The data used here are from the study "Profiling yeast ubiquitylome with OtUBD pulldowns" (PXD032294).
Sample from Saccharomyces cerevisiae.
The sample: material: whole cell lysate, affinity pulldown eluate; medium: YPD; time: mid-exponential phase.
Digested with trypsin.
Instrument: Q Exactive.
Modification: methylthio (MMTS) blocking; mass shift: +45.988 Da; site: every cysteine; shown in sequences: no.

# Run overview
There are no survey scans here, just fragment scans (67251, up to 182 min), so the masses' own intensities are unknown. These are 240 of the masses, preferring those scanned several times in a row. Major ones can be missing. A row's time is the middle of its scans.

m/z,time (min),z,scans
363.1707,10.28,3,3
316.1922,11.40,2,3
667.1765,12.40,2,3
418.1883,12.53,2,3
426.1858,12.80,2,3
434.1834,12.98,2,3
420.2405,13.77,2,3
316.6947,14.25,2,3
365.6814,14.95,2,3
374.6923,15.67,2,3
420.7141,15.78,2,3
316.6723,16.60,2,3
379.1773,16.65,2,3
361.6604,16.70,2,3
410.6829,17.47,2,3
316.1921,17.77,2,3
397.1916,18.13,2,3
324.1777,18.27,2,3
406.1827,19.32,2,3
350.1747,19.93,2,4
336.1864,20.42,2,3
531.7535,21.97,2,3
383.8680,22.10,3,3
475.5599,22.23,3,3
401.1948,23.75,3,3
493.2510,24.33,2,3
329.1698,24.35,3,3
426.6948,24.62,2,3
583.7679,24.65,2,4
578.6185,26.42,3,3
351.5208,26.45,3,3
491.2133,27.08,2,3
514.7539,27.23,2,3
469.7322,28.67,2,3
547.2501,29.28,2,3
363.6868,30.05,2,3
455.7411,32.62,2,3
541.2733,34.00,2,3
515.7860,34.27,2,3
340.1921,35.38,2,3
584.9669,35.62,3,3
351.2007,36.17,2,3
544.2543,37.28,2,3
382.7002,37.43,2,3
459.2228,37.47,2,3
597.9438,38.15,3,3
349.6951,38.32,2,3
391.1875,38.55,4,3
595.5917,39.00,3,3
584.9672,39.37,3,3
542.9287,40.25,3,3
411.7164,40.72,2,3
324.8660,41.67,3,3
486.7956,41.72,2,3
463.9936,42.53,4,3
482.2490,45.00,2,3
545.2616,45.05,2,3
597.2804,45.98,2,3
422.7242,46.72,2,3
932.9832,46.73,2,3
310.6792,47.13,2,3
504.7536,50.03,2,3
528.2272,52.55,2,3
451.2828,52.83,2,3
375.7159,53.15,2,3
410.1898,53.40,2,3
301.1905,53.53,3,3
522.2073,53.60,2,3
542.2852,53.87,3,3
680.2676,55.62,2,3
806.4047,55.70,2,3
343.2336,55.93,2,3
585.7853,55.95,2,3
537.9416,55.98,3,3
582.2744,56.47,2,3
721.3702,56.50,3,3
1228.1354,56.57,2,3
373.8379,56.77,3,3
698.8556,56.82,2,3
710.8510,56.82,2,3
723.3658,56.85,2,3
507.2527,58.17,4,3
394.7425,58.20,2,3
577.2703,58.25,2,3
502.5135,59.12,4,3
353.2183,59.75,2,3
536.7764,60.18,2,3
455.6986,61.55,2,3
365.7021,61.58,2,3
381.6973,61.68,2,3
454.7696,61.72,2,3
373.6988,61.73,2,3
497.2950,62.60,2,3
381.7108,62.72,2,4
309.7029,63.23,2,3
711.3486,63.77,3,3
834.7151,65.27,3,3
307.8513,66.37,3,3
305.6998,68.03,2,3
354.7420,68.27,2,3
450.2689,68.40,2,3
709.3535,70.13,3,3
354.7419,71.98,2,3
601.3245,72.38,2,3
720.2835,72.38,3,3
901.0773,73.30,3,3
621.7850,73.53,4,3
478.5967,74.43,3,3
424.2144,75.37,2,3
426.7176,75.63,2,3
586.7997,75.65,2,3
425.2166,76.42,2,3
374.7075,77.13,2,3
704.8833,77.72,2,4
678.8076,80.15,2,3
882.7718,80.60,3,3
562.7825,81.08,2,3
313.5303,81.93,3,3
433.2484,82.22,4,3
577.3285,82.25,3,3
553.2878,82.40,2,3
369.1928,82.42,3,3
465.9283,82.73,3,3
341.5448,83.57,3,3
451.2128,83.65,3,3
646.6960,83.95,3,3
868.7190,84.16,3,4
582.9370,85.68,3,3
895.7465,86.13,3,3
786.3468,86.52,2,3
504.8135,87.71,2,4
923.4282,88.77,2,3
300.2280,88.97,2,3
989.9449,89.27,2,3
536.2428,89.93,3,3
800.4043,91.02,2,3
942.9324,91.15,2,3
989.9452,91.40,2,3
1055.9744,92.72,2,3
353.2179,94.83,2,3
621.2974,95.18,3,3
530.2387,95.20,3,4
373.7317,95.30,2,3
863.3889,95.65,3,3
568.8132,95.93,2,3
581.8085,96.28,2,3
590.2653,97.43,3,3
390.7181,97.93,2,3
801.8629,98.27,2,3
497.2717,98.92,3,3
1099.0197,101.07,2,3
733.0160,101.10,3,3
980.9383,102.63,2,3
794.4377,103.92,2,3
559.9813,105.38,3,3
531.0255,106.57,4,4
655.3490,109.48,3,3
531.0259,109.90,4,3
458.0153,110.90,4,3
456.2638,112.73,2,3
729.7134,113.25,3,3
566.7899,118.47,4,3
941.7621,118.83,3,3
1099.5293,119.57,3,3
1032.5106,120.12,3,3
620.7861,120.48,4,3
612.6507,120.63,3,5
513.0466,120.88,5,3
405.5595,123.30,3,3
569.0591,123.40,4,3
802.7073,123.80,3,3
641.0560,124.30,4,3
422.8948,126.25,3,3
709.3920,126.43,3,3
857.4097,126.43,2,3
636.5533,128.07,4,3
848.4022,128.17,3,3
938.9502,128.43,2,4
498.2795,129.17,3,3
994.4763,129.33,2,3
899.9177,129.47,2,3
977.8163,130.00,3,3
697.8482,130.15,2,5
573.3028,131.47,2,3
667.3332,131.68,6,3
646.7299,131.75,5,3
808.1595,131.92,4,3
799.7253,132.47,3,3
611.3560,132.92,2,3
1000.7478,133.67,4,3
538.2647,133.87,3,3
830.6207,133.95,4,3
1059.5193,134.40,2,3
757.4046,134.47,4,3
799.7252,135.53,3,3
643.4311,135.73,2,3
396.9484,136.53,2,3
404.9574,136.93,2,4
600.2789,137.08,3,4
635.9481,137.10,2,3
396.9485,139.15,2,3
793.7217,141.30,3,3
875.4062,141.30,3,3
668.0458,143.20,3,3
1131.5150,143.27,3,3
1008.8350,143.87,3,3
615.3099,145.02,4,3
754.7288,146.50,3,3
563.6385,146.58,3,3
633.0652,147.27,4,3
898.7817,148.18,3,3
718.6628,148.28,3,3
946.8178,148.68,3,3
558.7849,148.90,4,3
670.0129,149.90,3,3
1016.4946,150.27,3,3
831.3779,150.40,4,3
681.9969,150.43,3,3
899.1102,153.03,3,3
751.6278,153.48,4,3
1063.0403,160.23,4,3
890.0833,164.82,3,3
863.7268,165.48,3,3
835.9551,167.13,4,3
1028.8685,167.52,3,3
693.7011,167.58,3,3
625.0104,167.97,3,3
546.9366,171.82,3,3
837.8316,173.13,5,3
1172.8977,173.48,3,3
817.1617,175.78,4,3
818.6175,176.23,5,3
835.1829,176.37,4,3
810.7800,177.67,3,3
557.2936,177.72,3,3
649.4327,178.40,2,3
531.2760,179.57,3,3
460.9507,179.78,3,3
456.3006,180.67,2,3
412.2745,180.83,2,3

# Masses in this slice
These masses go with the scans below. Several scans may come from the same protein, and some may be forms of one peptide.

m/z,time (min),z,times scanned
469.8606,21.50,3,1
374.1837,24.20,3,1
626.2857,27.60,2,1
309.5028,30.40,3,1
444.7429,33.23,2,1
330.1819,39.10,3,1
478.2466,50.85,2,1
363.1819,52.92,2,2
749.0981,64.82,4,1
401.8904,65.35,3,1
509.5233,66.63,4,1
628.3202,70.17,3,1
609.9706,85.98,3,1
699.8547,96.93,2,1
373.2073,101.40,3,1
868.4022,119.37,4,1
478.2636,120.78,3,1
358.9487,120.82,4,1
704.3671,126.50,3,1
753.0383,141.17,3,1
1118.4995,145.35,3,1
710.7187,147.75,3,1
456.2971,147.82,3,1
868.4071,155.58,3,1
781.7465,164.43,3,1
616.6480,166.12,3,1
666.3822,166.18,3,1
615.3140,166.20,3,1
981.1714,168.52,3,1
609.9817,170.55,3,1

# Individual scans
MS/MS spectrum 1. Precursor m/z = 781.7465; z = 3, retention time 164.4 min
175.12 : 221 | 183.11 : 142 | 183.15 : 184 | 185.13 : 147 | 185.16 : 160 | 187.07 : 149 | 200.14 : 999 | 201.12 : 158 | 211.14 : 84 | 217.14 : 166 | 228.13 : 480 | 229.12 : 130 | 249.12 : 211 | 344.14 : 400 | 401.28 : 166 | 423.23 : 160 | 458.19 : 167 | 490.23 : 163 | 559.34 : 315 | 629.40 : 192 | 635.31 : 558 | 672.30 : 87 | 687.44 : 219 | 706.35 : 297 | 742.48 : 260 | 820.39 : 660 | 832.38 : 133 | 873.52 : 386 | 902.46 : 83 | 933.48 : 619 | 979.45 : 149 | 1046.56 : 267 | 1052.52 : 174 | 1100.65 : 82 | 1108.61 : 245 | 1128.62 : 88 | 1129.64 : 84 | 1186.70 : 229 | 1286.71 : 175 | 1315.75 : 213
Ranked matches:
#1 NIDDILDDIEGDLTIKPTITK picked at isotope +1 [0.85]
From: DNA replication ATP-dependent helicase/nuclease DNA2 (DNA2, P38859)
Ions assigned: 200.14 is a2, 228.13 is b2, 344.14 is internal IDD, 458.19 is b4, 559.34 is y5, 687.44 is y6, 1186.70 is y11, 1315.75 is y12

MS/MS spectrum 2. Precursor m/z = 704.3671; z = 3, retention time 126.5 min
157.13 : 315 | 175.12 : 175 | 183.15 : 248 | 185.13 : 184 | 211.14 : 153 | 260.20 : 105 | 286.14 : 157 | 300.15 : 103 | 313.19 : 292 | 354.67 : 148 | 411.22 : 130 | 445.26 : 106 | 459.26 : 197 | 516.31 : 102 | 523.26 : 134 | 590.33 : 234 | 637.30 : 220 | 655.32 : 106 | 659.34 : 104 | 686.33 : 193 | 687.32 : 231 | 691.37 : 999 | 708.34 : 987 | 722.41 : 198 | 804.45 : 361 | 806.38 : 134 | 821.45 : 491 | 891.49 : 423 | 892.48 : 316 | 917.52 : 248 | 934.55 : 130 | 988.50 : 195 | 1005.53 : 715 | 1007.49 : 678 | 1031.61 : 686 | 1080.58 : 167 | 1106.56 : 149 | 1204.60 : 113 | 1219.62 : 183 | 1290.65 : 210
Ranked matches:
#1 HGSLQGGAIADVNSITNSLTR [0.99]
From: Lysine-specific permease (LYP1, P32487)
Ions assigned: 157.13 is internal AI-CO, 175.12 is y1, 185.13 is internal AI, 286.14 is internal ADV, 300.15 is internal IAD, 313.19 is internal GAIA, 354.67 is b8^2+, 411.22 is b9^2+, 523.26 is b5, 590.33 is y5, 637.30 is b7, 691.37 is y6, 708.34 is b8, 804.45 is y7, 891.49 is y8, 988.50 is y9-NH3, 1005.53 is y9, 1007.49 is b11, 1106.56 is b12, 1219.62 is y11, 1290.65 is y12

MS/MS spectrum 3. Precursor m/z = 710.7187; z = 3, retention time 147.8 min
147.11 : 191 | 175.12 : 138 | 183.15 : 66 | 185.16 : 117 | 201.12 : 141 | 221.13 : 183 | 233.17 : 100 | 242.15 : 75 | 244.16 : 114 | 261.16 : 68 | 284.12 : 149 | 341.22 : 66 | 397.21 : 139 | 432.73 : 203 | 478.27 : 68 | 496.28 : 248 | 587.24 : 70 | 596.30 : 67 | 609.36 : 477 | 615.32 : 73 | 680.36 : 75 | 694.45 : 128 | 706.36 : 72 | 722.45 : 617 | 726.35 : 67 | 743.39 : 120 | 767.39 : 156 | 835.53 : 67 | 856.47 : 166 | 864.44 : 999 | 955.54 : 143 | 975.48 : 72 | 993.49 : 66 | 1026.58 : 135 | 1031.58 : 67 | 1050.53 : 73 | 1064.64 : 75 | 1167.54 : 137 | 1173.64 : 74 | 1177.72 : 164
Ranked matches:
#1 IPADLVLLQSSEPSGESFIK [0.98]
From: Phospholipid-transporting ATPase NEO1 (NEO1, P40527)
Ions assigned: 147.11 is y1, 183.15 is a2, 233.17 is internal FI-CO, 242.15 is internal LQ, 261.16 is internal FI, 284.12 is internal PAD, 397.21 is b4, 432.73 is y8^2+, 496.28 is internal PADLV, 609.36 is b6, 680.36 is y6, 694.45 is a7, 722.45 is b7, 767.39 is y7, 835.53 is b8, 864.44 is y8, 975.48 is y9-H2O, 993.49 is y9, 1167.54 is y11

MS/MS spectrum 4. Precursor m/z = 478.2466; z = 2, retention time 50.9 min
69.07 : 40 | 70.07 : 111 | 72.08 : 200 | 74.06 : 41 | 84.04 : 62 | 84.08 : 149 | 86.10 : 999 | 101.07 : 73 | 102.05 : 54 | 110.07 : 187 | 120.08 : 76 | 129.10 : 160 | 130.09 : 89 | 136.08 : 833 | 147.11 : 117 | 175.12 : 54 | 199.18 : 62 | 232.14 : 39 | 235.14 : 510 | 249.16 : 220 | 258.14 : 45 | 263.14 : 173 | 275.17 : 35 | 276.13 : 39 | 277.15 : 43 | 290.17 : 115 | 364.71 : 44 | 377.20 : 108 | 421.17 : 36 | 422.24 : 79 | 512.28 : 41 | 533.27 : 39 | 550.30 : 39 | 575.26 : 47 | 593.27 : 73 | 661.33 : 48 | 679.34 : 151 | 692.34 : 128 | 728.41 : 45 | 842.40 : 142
Ranked matches:
#1 IYEQFQK [0.99]
From: Phospholipid-transporting ATPase NEO1 (NEO1, P40527)
Ions assigned: 84.04 is immonium E-H2O, 84.08 is immonium K-NH3, 86.10 is immonium L/I, 101.07 is immonium Q, 102.05 is immonium E, 120.08 is immonium F, 129.10 is y1-H2O, 130.09 is y1-NH3, 136.08 is immonium Y, 147.11 is y1, 249.16 is a2, 258.14 is y2-NH3, 275.17 is y2, 276.13 is internal QF, 277.15 is b2, 421.17 is internal YEQ, 422.24 is y3, 533.27 is y4-NH3, 550.30 is y4, 661.33 is y5-H2O, 679.34 is y5, 842.40 is y6

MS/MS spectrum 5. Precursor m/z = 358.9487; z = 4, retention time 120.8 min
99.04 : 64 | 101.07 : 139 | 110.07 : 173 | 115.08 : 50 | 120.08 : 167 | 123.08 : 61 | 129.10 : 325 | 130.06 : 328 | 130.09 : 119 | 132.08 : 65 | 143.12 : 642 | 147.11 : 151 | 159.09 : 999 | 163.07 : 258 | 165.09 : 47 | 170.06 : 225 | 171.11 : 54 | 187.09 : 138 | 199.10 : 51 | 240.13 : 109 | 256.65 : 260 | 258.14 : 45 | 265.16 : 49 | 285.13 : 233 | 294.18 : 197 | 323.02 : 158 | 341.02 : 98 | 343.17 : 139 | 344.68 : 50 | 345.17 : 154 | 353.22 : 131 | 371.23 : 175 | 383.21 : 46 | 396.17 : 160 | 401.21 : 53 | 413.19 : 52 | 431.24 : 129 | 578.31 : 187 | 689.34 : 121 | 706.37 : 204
Ranked matches:
#1 KELWGLQFHFK [0.99]
From: Inorganic phosphate transporter PHO86 (PHO86, P46956)
Ions assigned: 101.07 is immonium Q, 110.07 is immonium H, 120.08 is immonium F, 129.10 is y1-H2O, 130.09 is y1-NH3, 143.12 is internal GL-CO, 147.11 is y1, 159.09 is immonium W, 171.11 is internal GL, 240.13 is b2-H2O, 258.14 is b2, 285.13 is internal FH, 294.18 is y2, 345.17 is y5-NH3^2+, 353.22 is b3-H2O, 371.23 is b3, 413.19 is internal QFH, 431.24 is y3, 578.31 is y4, 689.34 is y5-NH3, 706.37 is y5

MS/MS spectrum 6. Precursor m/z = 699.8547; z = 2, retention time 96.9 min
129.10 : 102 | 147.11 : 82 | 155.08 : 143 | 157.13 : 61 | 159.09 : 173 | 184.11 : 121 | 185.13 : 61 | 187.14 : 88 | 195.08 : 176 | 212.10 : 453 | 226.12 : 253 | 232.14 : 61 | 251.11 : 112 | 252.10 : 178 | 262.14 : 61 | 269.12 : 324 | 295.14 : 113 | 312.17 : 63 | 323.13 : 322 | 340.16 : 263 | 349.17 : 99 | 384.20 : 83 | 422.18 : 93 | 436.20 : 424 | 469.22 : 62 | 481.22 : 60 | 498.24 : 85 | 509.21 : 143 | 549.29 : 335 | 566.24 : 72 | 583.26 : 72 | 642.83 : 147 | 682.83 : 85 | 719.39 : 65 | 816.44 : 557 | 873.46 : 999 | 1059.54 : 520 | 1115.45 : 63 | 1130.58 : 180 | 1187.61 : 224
Ranked matches:
#1 NPGAWGPGIISSDK [0.99]
From: Lysine-specific permease (LYP1, P32487) (or a close relative)
Ions assigned: 129.10 is y1-H2O, 147.11 is y1, 155.08 is internal PG, 159.09 is immonium W, 184.11 is a2, 195.08 is b2-NH3, 212.10 is b2, 226.12 is internal PGA, 251.11 is b3-H2O, 252.10 is b3-NH3, 262.14 is y2, 269.12 is b3, 312.17 is a4, 323.13 is b4-NH3, 340.16 is b4, 349.17 is y3, 436.20 is y4, 469.22 is internal PGAWG, 509.21 is b5-NH3, 549.29 is y5, 566.24 is b6-NH3, 583.26 is b6, 642.83 is y13^2+, 719.39 is y7, 816.44 is y8, 873.46 is y9, 1059.54 is y10, 1130.58 is y11, 1187.61 is y12

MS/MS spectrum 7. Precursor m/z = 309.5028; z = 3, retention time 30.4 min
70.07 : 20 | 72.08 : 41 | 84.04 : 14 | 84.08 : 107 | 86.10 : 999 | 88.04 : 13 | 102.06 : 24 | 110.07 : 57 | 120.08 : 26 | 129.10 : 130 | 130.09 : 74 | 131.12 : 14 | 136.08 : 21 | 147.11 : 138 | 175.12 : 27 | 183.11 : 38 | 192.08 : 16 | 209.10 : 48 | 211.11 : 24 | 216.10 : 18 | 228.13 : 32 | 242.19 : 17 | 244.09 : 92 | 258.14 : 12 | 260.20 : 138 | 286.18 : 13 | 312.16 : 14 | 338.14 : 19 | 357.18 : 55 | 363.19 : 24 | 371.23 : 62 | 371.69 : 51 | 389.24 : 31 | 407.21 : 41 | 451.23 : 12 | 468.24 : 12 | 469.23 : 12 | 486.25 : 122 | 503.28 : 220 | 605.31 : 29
Ranked matches:
#1 LAHELSEK [0.98]
From: Endonuclease NBR9 (NBR9, Q08954)
Ions assigned: 84.04 is immonium E-H2O, 84.08 is immonium K-NH3, 86.10 is immonium L/I, 102.06 is immonium E, 110.07 is immonium H, 129.10 is y1-H2O, 130.09 is y1-NH3, 147.11 is y1, 209.10 is internal AH, 258.14 is y2-H2O, 338.14 is internal AHE, 363.19 is y3, 371.69 is y6^2+, 407.21 is y7^2+, 451.23 is b4, 605.31 is y5

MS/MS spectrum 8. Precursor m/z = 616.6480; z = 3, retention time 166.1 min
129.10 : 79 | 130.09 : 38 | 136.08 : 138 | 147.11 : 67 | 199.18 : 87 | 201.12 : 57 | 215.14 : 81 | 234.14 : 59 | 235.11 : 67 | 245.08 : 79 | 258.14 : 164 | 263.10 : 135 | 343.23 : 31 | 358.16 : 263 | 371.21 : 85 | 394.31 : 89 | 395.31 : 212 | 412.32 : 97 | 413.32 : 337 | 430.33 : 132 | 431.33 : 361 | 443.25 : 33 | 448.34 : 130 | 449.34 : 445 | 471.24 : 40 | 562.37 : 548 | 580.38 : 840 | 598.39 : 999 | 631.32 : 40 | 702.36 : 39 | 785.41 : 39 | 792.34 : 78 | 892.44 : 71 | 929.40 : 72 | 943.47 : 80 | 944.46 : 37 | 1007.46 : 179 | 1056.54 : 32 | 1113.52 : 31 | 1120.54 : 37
Ranked matches:
#1 SGIIEDLIDW(+3.99)AM(+15.99)LHSK [0.40]
From: Inorganic phosphate transporter PHO86 (PHO86, P46956), if the peptide is right
Ions assigned: 129.10 is y1-H2O, 130.09 is y1-NH3, 147.11 is y1, 234.14 is y2, 258.14 is b3, 371.21 is y3, 631.32 is y5, 702.36 is y6, 892.44 is y7, 943.47 is y8-CH4SO, 1007.46 is y8, 1056.54 is y9-CH4SO, 1120.54 is y9

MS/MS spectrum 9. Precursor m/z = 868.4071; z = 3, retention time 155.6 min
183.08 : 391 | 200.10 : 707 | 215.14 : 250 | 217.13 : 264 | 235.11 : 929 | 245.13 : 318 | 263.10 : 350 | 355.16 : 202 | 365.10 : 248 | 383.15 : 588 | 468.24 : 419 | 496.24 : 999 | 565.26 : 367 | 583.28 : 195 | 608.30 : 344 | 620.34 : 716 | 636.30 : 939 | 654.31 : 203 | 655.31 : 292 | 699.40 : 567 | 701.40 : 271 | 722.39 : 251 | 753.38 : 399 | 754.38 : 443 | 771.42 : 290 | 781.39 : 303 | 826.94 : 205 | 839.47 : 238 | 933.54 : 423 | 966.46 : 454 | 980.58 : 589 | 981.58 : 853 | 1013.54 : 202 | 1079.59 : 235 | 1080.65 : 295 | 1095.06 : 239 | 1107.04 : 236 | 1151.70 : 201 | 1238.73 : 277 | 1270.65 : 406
Ranked matches:
#1 DFEPFDASHYTTLLGQFQASSNK [0.60]
From: Vacuolar protein sorting-associated protein 54 (VPS54, Q12071), if the peptide is right
Ions assigned: 235.11 is a2, 263.10 is b2, 781.39 is y7, 966.46 is y9

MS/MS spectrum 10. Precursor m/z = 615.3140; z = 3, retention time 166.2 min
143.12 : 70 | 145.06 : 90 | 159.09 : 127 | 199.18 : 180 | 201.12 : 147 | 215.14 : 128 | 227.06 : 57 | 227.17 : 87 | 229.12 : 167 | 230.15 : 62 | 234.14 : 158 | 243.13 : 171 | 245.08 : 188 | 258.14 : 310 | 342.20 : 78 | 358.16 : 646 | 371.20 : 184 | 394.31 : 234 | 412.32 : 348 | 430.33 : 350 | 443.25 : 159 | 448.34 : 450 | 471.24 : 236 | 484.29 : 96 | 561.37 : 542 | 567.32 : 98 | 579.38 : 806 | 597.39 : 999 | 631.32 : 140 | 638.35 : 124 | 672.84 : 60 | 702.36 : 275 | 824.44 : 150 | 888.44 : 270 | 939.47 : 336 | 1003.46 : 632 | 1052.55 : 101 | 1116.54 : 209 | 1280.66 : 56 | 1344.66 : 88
Ranked matches:
#1 SGIIEDLIDWAM(+15.99)LHSK [0.99]
From: Inorganic phosphate transporter PHO86 (PHO86, P46956)
Ions assigned: 145.06 is b2, 159.09 is immonium W, 230.15 is a3, 234.14 is y2, 258.14 is b3, 342.20 is internal DLI, 358.16 is internal IED, 371.20 is y3, 471.24 is internal IIED, 484.29 is y4, 567.32 is y5-CH4SO, 631.32 is y5, 672.84 is y11^2+, 702.36 is y6, 824.44 is y7-CH4SO, 888.44 is y7, 939.47 is y8-CH4SO, 1003.46 is y8, 1052.55 is y9-CH4SO, 1116.54 is y9, 1280.66 is y11-CH4SO, 1344.66 is y11

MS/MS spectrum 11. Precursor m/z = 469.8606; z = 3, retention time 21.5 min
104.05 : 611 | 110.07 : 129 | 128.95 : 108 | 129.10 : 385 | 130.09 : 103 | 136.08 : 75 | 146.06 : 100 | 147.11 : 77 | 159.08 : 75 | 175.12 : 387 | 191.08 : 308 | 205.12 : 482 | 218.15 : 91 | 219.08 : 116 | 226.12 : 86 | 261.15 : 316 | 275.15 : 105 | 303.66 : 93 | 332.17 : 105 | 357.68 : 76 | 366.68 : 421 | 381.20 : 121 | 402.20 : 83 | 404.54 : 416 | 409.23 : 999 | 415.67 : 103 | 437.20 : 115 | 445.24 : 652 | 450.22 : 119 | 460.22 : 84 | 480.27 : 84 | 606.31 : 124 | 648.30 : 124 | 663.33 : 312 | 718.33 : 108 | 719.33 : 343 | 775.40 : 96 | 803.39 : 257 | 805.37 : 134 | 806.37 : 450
Ranked matches: no peptide assigned

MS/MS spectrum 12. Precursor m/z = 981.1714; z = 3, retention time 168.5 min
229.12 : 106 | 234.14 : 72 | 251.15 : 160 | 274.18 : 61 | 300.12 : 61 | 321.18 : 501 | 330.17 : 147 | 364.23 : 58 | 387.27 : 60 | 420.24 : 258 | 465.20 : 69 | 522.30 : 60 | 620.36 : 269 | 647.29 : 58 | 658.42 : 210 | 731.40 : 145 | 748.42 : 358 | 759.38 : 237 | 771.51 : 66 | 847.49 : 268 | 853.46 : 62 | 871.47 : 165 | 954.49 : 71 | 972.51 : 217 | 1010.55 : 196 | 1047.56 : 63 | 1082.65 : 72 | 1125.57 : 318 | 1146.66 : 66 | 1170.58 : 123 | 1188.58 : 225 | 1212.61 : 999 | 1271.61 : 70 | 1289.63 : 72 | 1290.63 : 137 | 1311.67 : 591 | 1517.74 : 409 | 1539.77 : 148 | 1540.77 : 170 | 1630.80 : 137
Ranked matches:
#1 IHLGTVSYTSETLDIVSDYVQSLVSSK [0.99]
From: Phospholipid-transporting ATPase NEO1 (NEO1, P40527)
Ions assigned: 229.12 is internal LD, 234.14 is y2, 251.15 is b2, 321.18 is y3, 330.17 is internal TLD, 364.23 is b3, 420.24 is y4, 465.20 is internal VSDY, 522.30 is b5, 620.36 is y6, 731.40 is y7-NH3, 748.42 is y7, 759.38 is b14^2+, 847.49 is y8, 853.46 is b8-H2O, 871.47 is b8, 954.49 is b9-H2O, 972.51 is b9, 1010.55 is y9, 1125.57 is y10, 1170.58 is b11-H2O, 1188.58 is b11, 1212.61 is y11, 1271.61 is b12-H2O, 1289.63 is b12, 1311.67 is y12, 1517.74 is b14, 1539.77 is y14, 1540.77 is y14 isotope

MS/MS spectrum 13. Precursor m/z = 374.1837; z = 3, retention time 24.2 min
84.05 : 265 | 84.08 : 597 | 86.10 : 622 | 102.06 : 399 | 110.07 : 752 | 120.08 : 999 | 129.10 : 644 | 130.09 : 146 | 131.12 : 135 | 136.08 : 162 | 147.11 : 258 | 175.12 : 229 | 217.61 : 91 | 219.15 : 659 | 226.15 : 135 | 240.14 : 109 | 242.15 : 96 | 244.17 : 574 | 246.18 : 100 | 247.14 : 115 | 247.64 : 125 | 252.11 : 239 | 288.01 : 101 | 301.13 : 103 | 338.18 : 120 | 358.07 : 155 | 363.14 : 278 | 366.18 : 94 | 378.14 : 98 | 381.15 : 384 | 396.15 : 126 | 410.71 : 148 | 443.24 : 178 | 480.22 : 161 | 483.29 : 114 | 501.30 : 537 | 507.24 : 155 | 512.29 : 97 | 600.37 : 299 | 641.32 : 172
Ranked matches:
#1 HNEVEEHVK [0.99]
From: Myosin tail region-interacting protein MTI1 (BBC1, P47068)
Ions assigned: 84.05 is immonium E-H2O, 84.08 is immonium K-NH3, 102.06 is immonium E, 110.07 is immonium H, 129.10 is y1-H2O, 130.09 is y1-NH3, 147.11 is y1, 246.18 is y2, 252.11 is b2, 363.14 is b3-H2O, 366.18 is internal EHV, 378.14 is internal EEH-H2O, 381.15 is b3, 396.15 is internal EEH, 480.22 is b4, 512.29 is y4, 641.32 is y5

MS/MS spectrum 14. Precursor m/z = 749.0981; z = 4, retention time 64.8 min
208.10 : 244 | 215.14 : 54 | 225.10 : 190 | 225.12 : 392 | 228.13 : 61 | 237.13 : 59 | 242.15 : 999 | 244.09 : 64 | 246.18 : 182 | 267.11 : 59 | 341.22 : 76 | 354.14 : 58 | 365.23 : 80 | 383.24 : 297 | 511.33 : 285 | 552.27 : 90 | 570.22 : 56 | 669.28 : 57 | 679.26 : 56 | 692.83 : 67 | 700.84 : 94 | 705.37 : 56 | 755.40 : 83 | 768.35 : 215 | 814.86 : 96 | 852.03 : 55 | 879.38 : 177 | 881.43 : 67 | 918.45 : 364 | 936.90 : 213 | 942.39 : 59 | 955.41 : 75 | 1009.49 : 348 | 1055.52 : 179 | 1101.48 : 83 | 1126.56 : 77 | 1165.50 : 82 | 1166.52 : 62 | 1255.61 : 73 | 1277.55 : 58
Ranked matches:
#1 LQVVSHETDINEDEEEAHYEDKHVK [0.99]
From: Lysine-specific permease (LYP1, P32487)
Ions assigned: 225.10 is internal SH, 225.12 is b2-NH3, 228.13 is internal QV, 237.13 is internal HV, 242.15 is b2, 244.09 is internal NE, 246.18 is y2, 267.11 is internal HE, 341.22 is b3, 354.14 is internal SHE, 365.23 is y3-H2O, 383.24 is y3, 511.33 is y4, 692.83 is y11^2+, 755.40 is y6, 814.86 is y13^2+, 852.03 is y21^3+, 879.38 is y14^2+, 1009.49 is b9, 1055.52 is y8, 1126.56 is y9, 1165.50 is y19^2+, 1255.61 is y10, 1277.55 is y21^2+

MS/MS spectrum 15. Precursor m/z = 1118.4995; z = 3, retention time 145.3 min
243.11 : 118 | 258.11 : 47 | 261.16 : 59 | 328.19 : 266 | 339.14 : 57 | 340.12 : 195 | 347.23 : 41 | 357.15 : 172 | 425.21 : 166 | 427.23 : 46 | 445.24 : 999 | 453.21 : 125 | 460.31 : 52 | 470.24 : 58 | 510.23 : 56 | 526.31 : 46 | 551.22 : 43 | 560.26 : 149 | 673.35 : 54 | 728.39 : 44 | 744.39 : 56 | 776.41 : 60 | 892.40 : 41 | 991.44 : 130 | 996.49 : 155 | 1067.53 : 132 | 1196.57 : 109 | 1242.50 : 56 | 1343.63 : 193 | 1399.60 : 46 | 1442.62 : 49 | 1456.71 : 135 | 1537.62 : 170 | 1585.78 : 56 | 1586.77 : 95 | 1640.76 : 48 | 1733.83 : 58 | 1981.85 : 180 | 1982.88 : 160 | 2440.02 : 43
Ranked matches:
#1 QNNIGEQSMQELPEDQIEHEMEAIDPSNK [0.90]
From: Lysine-specific permease (LYP1, P32487)
Ions assigned: 243.11 is b2, 258.11 is internal EQ, 261.16 is y2, 339.14 is b3-H2O, 340.12 is b3-NH3, 357.15 is b3, 427.23 is y4-H2O, 445.24 is y4, 453.21 is b4-NH3, 470.24 is b4, 510.23 is b5-NH3, 560.26 is y5, 673.35 is y6, 744.39 is y7, 991.44 is y17^2+, 1242.50 is b11-NH3, 1399.60 is y12, 1442.62 is y25^2+, 1640.76 is y14, 1981.85 is y17

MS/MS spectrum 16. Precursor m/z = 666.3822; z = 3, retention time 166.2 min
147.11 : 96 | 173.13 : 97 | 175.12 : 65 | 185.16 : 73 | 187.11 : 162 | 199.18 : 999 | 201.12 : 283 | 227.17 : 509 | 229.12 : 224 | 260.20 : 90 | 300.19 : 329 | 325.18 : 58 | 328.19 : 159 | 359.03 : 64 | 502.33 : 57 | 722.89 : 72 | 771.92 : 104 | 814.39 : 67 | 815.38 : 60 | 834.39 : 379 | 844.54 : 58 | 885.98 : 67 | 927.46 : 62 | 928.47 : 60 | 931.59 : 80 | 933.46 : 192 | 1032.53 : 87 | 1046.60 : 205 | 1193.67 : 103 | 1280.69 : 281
Ranked matches:
#1 LLIDVYSFDSTLKEILK [0.90]
From: Inorganic phosphate transporter PHO86 (PHO86, P46956)
Ions assigned: 147.11 is y1, 199.18 is a2, 201.12 is internal ID-CO, 227.17 is b2, 229.12 is internal ID, 260.20 is y2, 328.19 is internal IDV, 502.33 is y4, 771.92 is y13^2+, 844.54 is y7, 885.98 is y15^2+, 931.59 is y8, 1046.60 is y9, 1193.67 is y10, 1280.69 is y11

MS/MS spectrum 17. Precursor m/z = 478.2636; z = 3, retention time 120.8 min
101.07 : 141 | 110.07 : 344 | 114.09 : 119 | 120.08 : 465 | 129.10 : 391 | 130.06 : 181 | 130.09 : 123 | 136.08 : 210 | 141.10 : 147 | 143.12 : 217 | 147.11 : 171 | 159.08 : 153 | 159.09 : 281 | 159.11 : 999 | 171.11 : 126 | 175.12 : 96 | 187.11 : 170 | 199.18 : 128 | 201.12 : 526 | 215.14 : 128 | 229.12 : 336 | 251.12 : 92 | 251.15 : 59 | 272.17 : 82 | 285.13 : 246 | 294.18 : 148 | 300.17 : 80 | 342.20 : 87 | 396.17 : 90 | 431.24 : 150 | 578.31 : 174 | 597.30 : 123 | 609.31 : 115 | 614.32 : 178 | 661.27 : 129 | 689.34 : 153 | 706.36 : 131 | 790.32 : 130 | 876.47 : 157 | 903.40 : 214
Same neutral mass as scan 5, in a different charge state and at about the same time. The peaks in common include scan 5's y1, y2, y3, y4 and y5.
Ranked matches:
#1 KELWGLQFHFK [0.99]
From: Inorganic phosphate transporter PHO86 (PHO86, P46956)
Ions assigned: 101.07 is immonium Q, 110.07 is immonium H, 120.08 is immonium F, 129.10 is y1-H2O, 130.09 is y1-NH3, 147.11 is y1, 159.09 is immonium W, 294.18 is y2, 431.24 is y3, 578.31 is y4, 597.30 is b5-NH3, 614.32 is b5, 689.34 is y5-NH3, 706.36 is y5, 876.47 is y7

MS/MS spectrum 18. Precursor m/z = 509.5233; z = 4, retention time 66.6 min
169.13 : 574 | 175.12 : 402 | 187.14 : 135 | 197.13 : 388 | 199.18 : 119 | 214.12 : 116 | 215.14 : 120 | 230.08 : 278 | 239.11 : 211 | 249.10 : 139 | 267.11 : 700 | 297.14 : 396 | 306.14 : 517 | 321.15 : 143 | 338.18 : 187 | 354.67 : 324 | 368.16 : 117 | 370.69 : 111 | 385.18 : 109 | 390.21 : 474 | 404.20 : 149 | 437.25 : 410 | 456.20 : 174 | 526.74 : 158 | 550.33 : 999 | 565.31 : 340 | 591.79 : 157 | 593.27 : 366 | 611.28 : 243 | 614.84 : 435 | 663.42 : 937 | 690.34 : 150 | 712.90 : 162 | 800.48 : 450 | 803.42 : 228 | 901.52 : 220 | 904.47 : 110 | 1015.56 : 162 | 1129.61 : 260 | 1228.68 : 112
Ranked matches:
#1 HETKDPVVNNTHIIVYR [0.99]
From: Inorganic phosphate transporter PHO86 (PHO86, P46956)
Ions assigned: 169.13 is internal PV-CO, 175.12 is y1, 197.13 is internal PV, 214.12 is internal VN, 239.11 is a2, 249.10 is b2-H2O, 267.11 is b2, 297.14 is b5-H2O^2+, 306.14 is b5^2+, 321.15 is y2-NH3, 338.18 is y2, 354.67 is b6^2+, 368.16 is b3, 404.20 is b7^2+, 437.25 is y3, 550.33 is y4, 565.31 is y9^2+, 593.27 is b5-H2O, 611.28 is b5, 614.84 is y10^2+, 663.42 is y5, 712.90 is y12^2+, 800.48 is y6, 901.52 is y7, 1015.56 is y8, 1129.61 is y9, 1228.68 is y10

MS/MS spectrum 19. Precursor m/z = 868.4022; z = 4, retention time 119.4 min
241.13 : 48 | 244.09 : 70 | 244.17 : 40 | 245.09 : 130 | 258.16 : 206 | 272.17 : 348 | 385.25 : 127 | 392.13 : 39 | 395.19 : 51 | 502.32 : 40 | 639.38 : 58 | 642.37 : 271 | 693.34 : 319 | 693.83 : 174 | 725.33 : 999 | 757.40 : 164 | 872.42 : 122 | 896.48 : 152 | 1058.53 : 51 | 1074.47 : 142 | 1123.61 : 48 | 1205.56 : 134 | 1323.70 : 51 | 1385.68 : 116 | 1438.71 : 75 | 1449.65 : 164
Ranked matches:
#1 QDTLSSDATRNENEDENLDAENIEQHLLEK [0.60]
From: DNA replication licensing factor MCM7 (MCM7, P38132), if the peptide is right
Ions assigned: 244.09 is b2, 502.32 is y4, 639.38 is y5, 896.48 is y7, 1074.47 is b19^2+, 1123.61 is y9, 1323.70 is y11, 1438.71 is y12

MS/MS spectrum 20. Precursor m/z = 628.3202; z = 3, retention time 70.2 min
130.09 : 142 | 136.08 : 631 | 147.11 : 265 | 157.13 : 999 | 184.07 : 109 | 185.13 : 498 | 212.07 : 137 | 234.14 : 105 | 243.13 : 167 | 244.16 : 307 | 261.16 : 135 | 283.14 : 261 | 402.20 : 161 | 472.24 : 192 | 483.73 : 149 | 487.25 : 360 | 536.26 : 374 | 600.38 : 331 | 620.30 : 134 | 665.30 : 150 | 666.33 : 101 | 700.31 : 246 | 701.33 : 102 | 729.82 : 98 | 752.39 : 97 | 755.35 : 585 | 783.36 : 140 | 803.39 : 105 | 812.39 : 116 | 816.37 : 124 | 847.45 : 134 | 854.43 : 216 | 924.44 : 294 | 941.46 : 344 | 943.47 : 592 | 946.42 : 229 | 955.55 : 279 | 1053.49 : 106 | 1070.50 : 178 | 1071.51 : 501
Ranked matches:
#1 NNQDLELLPHEQAHPK [0.60]
From: Ornithine decarboxylase (SPE1, P08432), if the peptide is right
Ions assigned: 130.09 is y1-NH3, 147.11 is y1, 212.07 is b2-NH3, 244.16 is y2, 472.24 is y8^2+, 943.47 is y8

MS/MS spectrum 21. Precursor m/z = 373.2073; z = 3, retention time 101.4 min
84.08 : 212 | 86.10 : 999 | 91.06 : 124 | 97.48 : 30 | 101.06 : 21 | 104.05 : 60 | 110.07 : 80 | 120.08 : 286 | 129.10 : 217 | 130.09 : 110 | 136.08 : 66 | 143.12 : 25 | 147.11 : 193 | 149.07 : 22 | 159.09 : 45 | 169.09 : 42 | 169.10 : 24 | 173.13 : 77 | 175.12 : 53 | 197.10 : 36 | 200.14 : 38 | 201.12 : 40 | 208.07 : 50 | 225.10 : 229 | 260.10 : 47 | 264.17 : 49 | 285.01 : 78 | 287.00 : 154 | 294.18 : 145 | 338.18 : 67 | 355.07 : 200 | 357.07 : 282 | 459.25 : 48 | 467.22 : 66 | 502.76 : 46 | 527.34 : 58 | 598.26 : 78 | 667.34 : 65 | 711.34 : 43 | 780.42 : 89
Ranked matches:
#1 ISHLEMIFK [0.99]
From: Vacuolar protein sorting-associated protein 54 (VPS54, Q12071)
Ions assigned: 84.08 is immonium K-NH3, 86.10 is immonium L/I, 104.05 is immonium M, 110.07 is immonium H, 120.08 is immonium F, 129.10 is y1-H2O, 130.09 is y1-NH3, 147.11 is y1, 173.13 is a2, 197.10 is internal SH-CO, 201.12 is b2, 225.10 is internal SH, 294.18 is y2, 338.18 is b3, 459.25 is y7^2+, 467.22 is internal SHLE, 502.76 is y8^2+, 667.34 is y5, 711.34 is b6, 780.42 is y6

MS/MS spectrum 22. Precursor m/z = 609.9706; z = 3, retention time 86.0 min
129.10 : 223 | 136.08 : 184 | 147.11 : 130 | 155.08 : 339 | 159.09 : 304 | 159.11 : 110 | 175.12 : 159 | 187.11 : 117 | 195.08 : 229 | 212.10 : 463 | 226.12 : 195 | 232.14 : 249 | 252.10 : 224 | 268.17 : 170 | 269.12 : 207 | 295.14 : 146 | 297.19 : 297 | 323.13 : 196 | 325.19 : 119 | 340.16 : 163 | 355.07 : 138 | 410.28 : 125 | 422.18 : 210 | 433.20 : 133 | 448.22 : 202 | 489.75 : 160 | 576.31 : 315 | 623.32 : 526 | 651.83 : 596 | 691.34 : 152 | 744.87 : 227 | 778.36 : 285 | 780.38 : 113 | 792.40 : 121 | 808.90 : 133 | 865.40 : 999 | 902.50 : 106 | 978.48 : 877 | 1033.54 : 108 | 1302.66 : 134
Relative to scan 6, this peptide measures about 429.20 Da heavier. The peaks in common include that scan's b2, b3 and b4. Moved by the same mass: scan 6's y1 to 576.31 (y5 here), y2 to 691.34 (y6 here), y3 to 778.36 (y7 here), y4 to 865.40 (y8 here), y5 to 978.48 (y9 here).
Ranked matches:
#1 NPGAWGPGIISSDKSEGR [0.99]
From: Lysine-specific permease (LYP1, P32487)
Ions assigned: 155.08 is internal PG, 159.09 is immonium W, 175.12 is y1, 195.08 is b2-NH3, 212.10 is b2, 226.12 is internal PGA, 232.14 is y2, 252.10 is b3-NH3, 268.17 is internal PGI, 269.12 is b3, 323.13 is b4-NH3, 325.19 is internal GPGI, 340.16 is b4, 433.20 is y8^2+, 448.22 is y4, 489.75 is y9^2+, 576.31 is y5, 623.32 is y12^2+, 651.83 is y13^2+, 691.34 is y6, 744.87 is y14^2+, 778.36 is y7, 808.90 is y16^2+, 865.40 is y8, 978.48 is y9, 1302.66 is y13

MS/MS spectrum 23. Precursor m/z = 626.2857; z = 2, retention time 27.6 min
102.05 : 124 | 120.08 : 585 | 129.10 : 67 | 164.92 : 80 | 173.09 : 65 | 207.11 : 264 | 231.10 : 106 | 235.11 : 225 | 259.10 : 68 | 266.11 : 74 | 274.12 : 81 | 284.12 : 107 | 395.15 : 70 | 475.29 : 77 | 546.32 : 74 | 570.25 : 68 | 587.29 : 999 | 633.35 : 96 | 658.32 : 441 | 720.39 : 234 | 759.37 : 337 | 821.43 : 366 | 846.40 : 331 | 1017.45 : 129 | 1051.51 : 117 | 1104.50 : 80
Ranked matches:
#1 FSGNSTAPNNSR [0.90]
From: Serine/threonine-protein kinase BUR1 (SGV1, P23293)
Ions assigned: 120.08 is immonium F, 173.09 is internal TA, 207.11 is a2, 235.11 is b2, 259.10 is internal SGN, 274.12 is b3-H2O, 570.25 is y5-NH3, 587.29 is y5, 658.32 is y6, 759.37 is y7, 846.40 is y8, 1017.45 is y10, 1104.50 is y11
Looks chimeric with: EATETSSAVQTK [z=2] - 475.29 is y4, 546.32 is y5, 633.35 is y6, 720.39 is y7, 821.43 is y8, 1051.51 is y10

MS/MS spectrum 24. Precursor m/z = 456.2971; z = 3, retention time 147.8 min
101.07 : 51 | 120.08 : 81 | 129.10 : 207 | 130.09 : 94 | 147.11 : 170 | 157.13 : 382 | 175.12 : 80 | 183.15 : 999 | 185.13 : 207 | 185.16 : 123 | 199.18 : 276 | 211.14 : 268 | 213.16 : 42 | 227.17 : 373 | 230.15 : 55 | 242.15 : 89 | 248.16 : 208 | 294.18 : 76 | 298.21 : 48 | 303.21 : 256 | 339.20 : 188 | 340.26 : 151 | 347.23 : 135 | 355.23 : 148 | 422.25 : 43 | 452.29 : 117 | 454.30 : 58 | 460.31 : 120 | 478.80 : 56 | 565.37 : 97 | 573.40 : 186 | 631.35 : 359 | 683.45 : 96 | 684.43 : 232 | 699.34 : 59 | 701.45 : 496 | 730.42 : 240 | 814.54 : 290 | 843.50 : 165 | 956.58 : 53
Ranked matches:
#1 ALLLLLVGGVDKR [0.99]
From: DNA replication licensing factor MCM7 (MCM7, P38132)
Ions assigned: 157.13 is a2, 175.12 is y1, 185.13 is b2, 298.21 is b3, 303.21 is y2, 340.26 is internal LLL, 422.25 is y8^2+, 478.80 is y9^2+, 631.35 is y6, 730.42 is y7, 843.50 is y8, 956.58 is y9

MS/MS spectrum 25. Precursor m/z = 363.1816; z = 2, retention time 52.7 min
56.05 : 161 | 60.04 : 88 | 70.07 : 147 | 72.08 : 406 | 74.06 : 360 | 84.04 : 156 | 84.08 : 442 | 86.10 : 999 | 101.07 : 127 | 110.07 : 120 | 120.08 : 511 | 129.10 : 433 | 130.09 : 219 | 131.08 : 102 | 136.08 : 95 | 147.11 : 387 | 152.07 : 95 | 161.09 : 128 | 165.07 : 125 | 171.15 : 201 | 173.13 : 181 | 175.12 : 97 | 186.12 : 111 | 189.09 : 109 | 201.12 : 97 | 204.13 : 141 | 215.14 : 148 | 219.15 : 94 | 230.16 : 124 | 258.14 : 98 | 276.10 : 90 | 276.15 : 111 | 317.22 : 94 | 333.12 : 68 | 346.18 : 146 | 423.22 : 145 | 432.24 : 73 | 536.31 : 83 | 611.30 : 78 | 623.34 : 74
Ranked matches: unknown

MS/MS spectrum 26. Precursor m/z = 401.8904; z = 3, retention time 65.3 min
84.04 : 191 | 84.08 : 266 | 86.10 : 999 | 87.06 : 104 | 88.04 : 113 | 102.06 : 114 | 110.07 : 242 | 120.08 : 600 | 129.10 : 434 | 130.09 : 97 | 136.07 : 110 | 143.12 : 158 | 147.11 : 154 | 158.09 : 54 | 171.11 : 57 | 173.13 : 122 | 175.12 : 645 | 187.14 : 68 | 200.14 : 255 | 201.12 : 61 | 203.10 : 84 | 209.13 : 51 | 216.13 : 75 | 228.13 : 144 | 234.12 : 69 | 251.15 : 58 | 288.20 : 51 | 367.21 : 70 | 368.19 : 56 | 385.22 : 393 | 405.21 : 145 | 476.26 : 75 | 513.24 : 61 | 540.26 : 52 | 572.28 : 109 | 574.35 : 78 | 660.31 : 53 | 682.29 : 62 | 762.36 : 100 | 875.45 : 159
Ranked matches:
#1 ISKLDELTER [0.99]
From: Uncharacterized protein YGR111W (YGR111W, P53265)
Ions assigned: 84.04 is immonium E-H2O, 84.08 is immonium K-NH3, 86.10 is immonium L/I, 88.04 is immonium D, 102.06 is immonium E, 158.09 is y1-NH3, 173.13 is a2, 175.12 is y1, 201.12 is b2, 405.21 is y3, 762.36 is y6, 875.45 is y7

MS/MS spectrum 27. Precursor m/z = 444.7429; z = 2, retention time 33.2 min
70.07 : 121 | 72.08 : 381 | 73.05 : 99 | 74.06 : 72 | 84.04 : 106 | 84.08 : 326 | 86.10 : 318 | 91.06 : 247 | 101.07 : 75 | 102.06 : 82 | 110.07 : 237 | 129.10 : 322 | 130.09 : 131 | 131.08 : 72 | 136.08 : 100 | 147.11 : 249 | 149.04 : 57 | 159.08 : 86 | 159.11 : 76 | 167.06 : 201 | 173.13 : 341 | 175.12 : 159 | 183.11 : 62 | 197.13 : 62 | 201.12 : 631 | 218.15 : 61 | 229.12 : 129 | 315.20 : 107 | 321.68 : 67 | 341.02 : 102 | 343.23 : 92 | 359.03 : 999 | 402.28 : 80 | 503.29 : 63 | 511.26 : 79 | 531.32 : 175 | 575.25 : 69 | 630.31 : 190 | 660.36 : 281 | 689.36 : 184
Ranked matches:
#1 DLEEVKR [0.60]
From: Signal recognition particle subunit SEC65 (SEC65, P29478), if the peptide is right
Ions assigned: 72.08 is immonium V, 84.04 is immonium E-H2O, 84.08 is immonium K-NH3, 86.10 is immonium L/I, 102.06 is immonium E, 175.12 is y1, 201.12 is a2, 229.12 is b2, 321.68 is y5-H2O^2+, 402.28 is y3, 531.32 is y4, 660.36 is y5

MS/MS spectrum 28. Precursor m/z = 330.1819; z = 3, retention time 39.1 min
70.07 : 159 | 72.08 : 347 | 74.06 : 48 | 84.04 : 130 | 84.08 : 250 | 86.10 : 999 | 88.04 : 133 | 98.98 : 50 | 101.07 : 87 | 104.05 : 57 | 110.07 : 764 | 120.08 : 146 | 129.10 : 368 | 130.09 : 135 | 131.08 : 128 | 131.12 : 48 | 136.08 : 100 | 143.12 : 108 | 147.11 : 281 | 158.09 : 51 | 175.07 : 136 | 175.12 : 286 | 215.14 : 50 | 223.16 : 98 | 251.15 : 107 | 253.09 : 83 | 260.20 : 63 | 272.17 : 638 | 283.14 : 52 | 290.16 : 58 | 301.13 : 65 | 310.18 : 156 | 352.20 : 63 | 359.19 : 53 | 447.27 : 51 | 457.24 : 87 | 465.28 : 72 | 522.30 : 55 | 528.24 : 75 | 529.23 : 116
Ranked matches:
#1 HITLHDPR [0.98]
From: Ribosome biogenesis protein YTM1 (YTM1, Q12024)
Ions assigned: 70.07 is immonium P, 74.06 is immonium T, 86.10 is immonium L/I, 88.04 is immonium D, 110.07 is immonium H, 158.09 is y1-NH3, 175.12 is y1, 215.14 is internal IT, 223.16 is a2, 251.15 is b2, 253.09 is internal HD, 272.17 is y2, 352.20 is b3, 359.19 is b6^2+, 447.27 is b4-H2O, 465.28 is b4

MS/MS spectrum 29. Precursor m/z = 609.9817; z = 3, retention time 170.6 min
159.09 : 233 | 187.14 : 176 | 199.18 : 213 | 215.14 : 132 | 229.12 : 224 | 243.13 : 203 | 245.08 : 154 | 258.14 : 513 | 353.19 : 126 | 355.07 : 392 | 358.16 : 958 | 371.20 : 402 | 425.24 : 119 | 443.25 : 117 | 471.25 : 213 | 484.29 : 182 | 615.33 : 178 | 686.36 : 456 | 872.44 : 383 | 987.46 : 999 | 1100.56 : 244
Relative to scan 10, the neutral mass is about 16.00 Da lighter. Shared peaks include that scan's b3, y3 and y4. Moved by the same mass: that scan's y5 to 615.33, y6 to 686.36, y7 to 872.44, y8 to 987.46, y9 to 1100.56.
Ranked matches:
#1 SGIIEDLIDWAMLHSK [0.99]
From: Inorganic phosphate transporter PHO86 (PHO86, P46956)
Ions assigned: 159.09 is immonium W, 215.14 is internal IE-CO, 229.12 is internal DL, 243.13 is internal IE, 245.08 is internal ED, 258.14 is b3, 353.19 is y3-H2O, 358.16 is internal IED, 371.20 is y3, 471.25 is internal IIED, 484.29 is y4, 615.33 is y5, 686.36 is y6, 872.44 is y7, 987.46 is y8, 1100.56 is y9

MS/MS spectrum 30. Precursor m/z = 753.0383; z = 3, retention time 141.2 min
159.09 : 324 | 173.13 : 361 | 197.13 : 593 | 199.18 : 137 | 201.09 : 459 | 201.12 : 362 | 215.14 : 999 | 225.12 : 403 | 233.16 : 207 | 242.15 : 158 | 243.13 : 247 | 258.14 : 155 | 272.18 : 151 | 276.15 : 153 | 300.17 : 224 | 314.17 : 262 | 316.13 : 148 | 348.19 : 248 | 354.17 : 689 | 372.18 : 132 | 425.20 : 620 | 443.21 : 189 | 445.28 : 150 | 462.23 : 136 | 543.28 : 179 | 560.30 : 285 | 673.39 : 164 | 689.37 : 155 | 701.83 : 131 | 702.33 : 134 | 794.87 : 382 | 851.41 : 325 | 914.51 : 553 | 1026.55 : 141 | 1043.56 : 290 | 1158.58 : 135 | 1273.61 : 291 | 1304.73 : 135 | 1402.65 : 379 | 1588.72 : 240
Ranked matches:
#1 EIEAIIWEDDEPKNLWEK [0.99]
From: Lysine-specific permease (LYP1, P32487)
Ions assigned: 159.09 is immonium W, 201.09 is internal EA, 215.14 is a2, 225.12 is b2-H2O, 243.13 is b2, 258.14 is y2-H2O, 272.18 is internal IW-CO, 276.15 is y2, 300.17 is internal IW, 314.17 is internal IEA, 316.13 is internal WE, 354.17 is b3-H2O, 372.18 is b3, 425.20 is b4-H2O, 443.21 is b4, 462.23 is y3, 689.37 is y5, 701.83 is y11^2+, 702.33 is y11^2+ isotope, 794.87 is y12^2+, 851.41 is y13^2+, 914.51 is y7, 1043.56 is y8, 1158.58 is y9, 1273.61 is y10, 1402.65 is y11, 1588.72 is y12

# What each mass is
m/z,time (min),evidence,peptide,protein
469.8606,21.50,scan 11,no label,-
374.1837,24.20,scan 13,HNEVEEHVK,BBC1
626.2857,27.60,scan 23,FSGNSTAPNNSR,SGV1
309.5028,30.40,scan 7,LAHELSEK,NBR9
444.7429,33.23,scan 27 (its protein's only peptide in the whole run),DLEEVKR (uncertain),"SEC65, if the peptide is right (rests on one peptide)"
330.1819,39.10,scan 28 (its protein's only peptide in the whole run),HITLHDPR,YTM1 (rests on one peptide)
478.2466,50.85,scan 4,IYEQFQK,NEO1
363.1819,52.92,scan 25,no label,-
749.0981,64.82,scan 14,LQVVSHETDINEDEEEAHYEDKHVK,LYP1
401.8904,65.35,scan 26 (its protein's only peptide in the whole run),ISKLDELTER,YGR111W (rests on one peptide)
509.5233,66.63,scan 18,HETKDPVVNNTHIIVYR,PHO86
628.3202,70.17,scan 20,NNQDLELLPHEQAHPK (uncertain),"SPE1, if the peptide is right"
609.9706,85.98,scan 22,NPGAWGPGIISSDKSEGR,LYP1
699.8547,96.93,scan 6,NPGAWGPGIISSDK,LYP1 (or a close relative)
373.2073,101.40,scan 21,ISHLEMIFK,VPS54
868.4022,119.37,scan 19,QDTLSSDATRNENEDENLDAENIEQHLLEK (uncertain),"MCM7, if the peptide is right"
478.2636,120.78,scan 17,KELWGLQFHFK,PHO86
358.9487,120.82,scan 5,KELWGLQFHFK,PHO86
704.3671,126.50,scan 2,HGSLQGGAIADVNSITNSLTR,LYP1
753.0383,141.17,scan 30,EIEAIIWEDDEPKNLWEK,LYP1
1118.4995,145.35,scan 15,QNNIGEQSMQELPEDQIEHEMEAIDPSNK,LYP1
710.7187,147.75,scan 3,IPADLVLLQSSEPSGESFIK,NEO1
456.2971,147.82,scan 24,ALLLLLVGGVDKR,MCM7
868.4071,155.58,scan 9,DFEPFDASHYTTLLGQFQASSNK (uncertain),"VPS54, if the peptide is right"
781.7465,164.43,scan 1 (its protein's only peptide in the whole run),NIDDILDDIEGDLTIKPTITK picked at isotope +1,DNA2 (rests on one peptide)
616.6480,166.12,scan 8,SGIIEDLIDW(+3.99)AM(+15.99)LHSK (only a guess),"PHO86, if the peptide is right"
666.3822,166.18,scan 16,LLIDVYSFDSTLKEILK,PHO86
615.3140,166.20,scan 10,SGIIEDLIDWAM(+15.99)LHSK,PHO86
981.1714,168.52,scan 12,IHLGTVSYTSETLDIVSDYVQSLVSSK,NEO1
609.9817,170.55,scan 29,SGIIEDLIDWAMLHSK,PHO86

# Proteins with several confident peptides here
- Scans 2, 6, 14, 15, 22 and 30: 6 peptides of Lysine-specific permease (LYP1, P32487). These scans cover residues 17-45, 62-107, 287-304 and 588-605 of its 611 residues. 1 of the peptides could also come from a close relative.
- Scans 3, 4 and 12: 3 peptides of Phospholipid-transporting ATPase NEO1 (NEO1, P40527). These scans cover residues 284-303, 518-544 and 706-712 of its 1151 residues.
- Scans 5, 10, 16, 17, 18 and 29: 4 peptides of Inorganic phosphate transporter PHO86 (PHO86, P46956). These scans cover residues 172-188, 225-240, 254-270 and 296-306 of its 311 residues. Scan 8 may belong here too.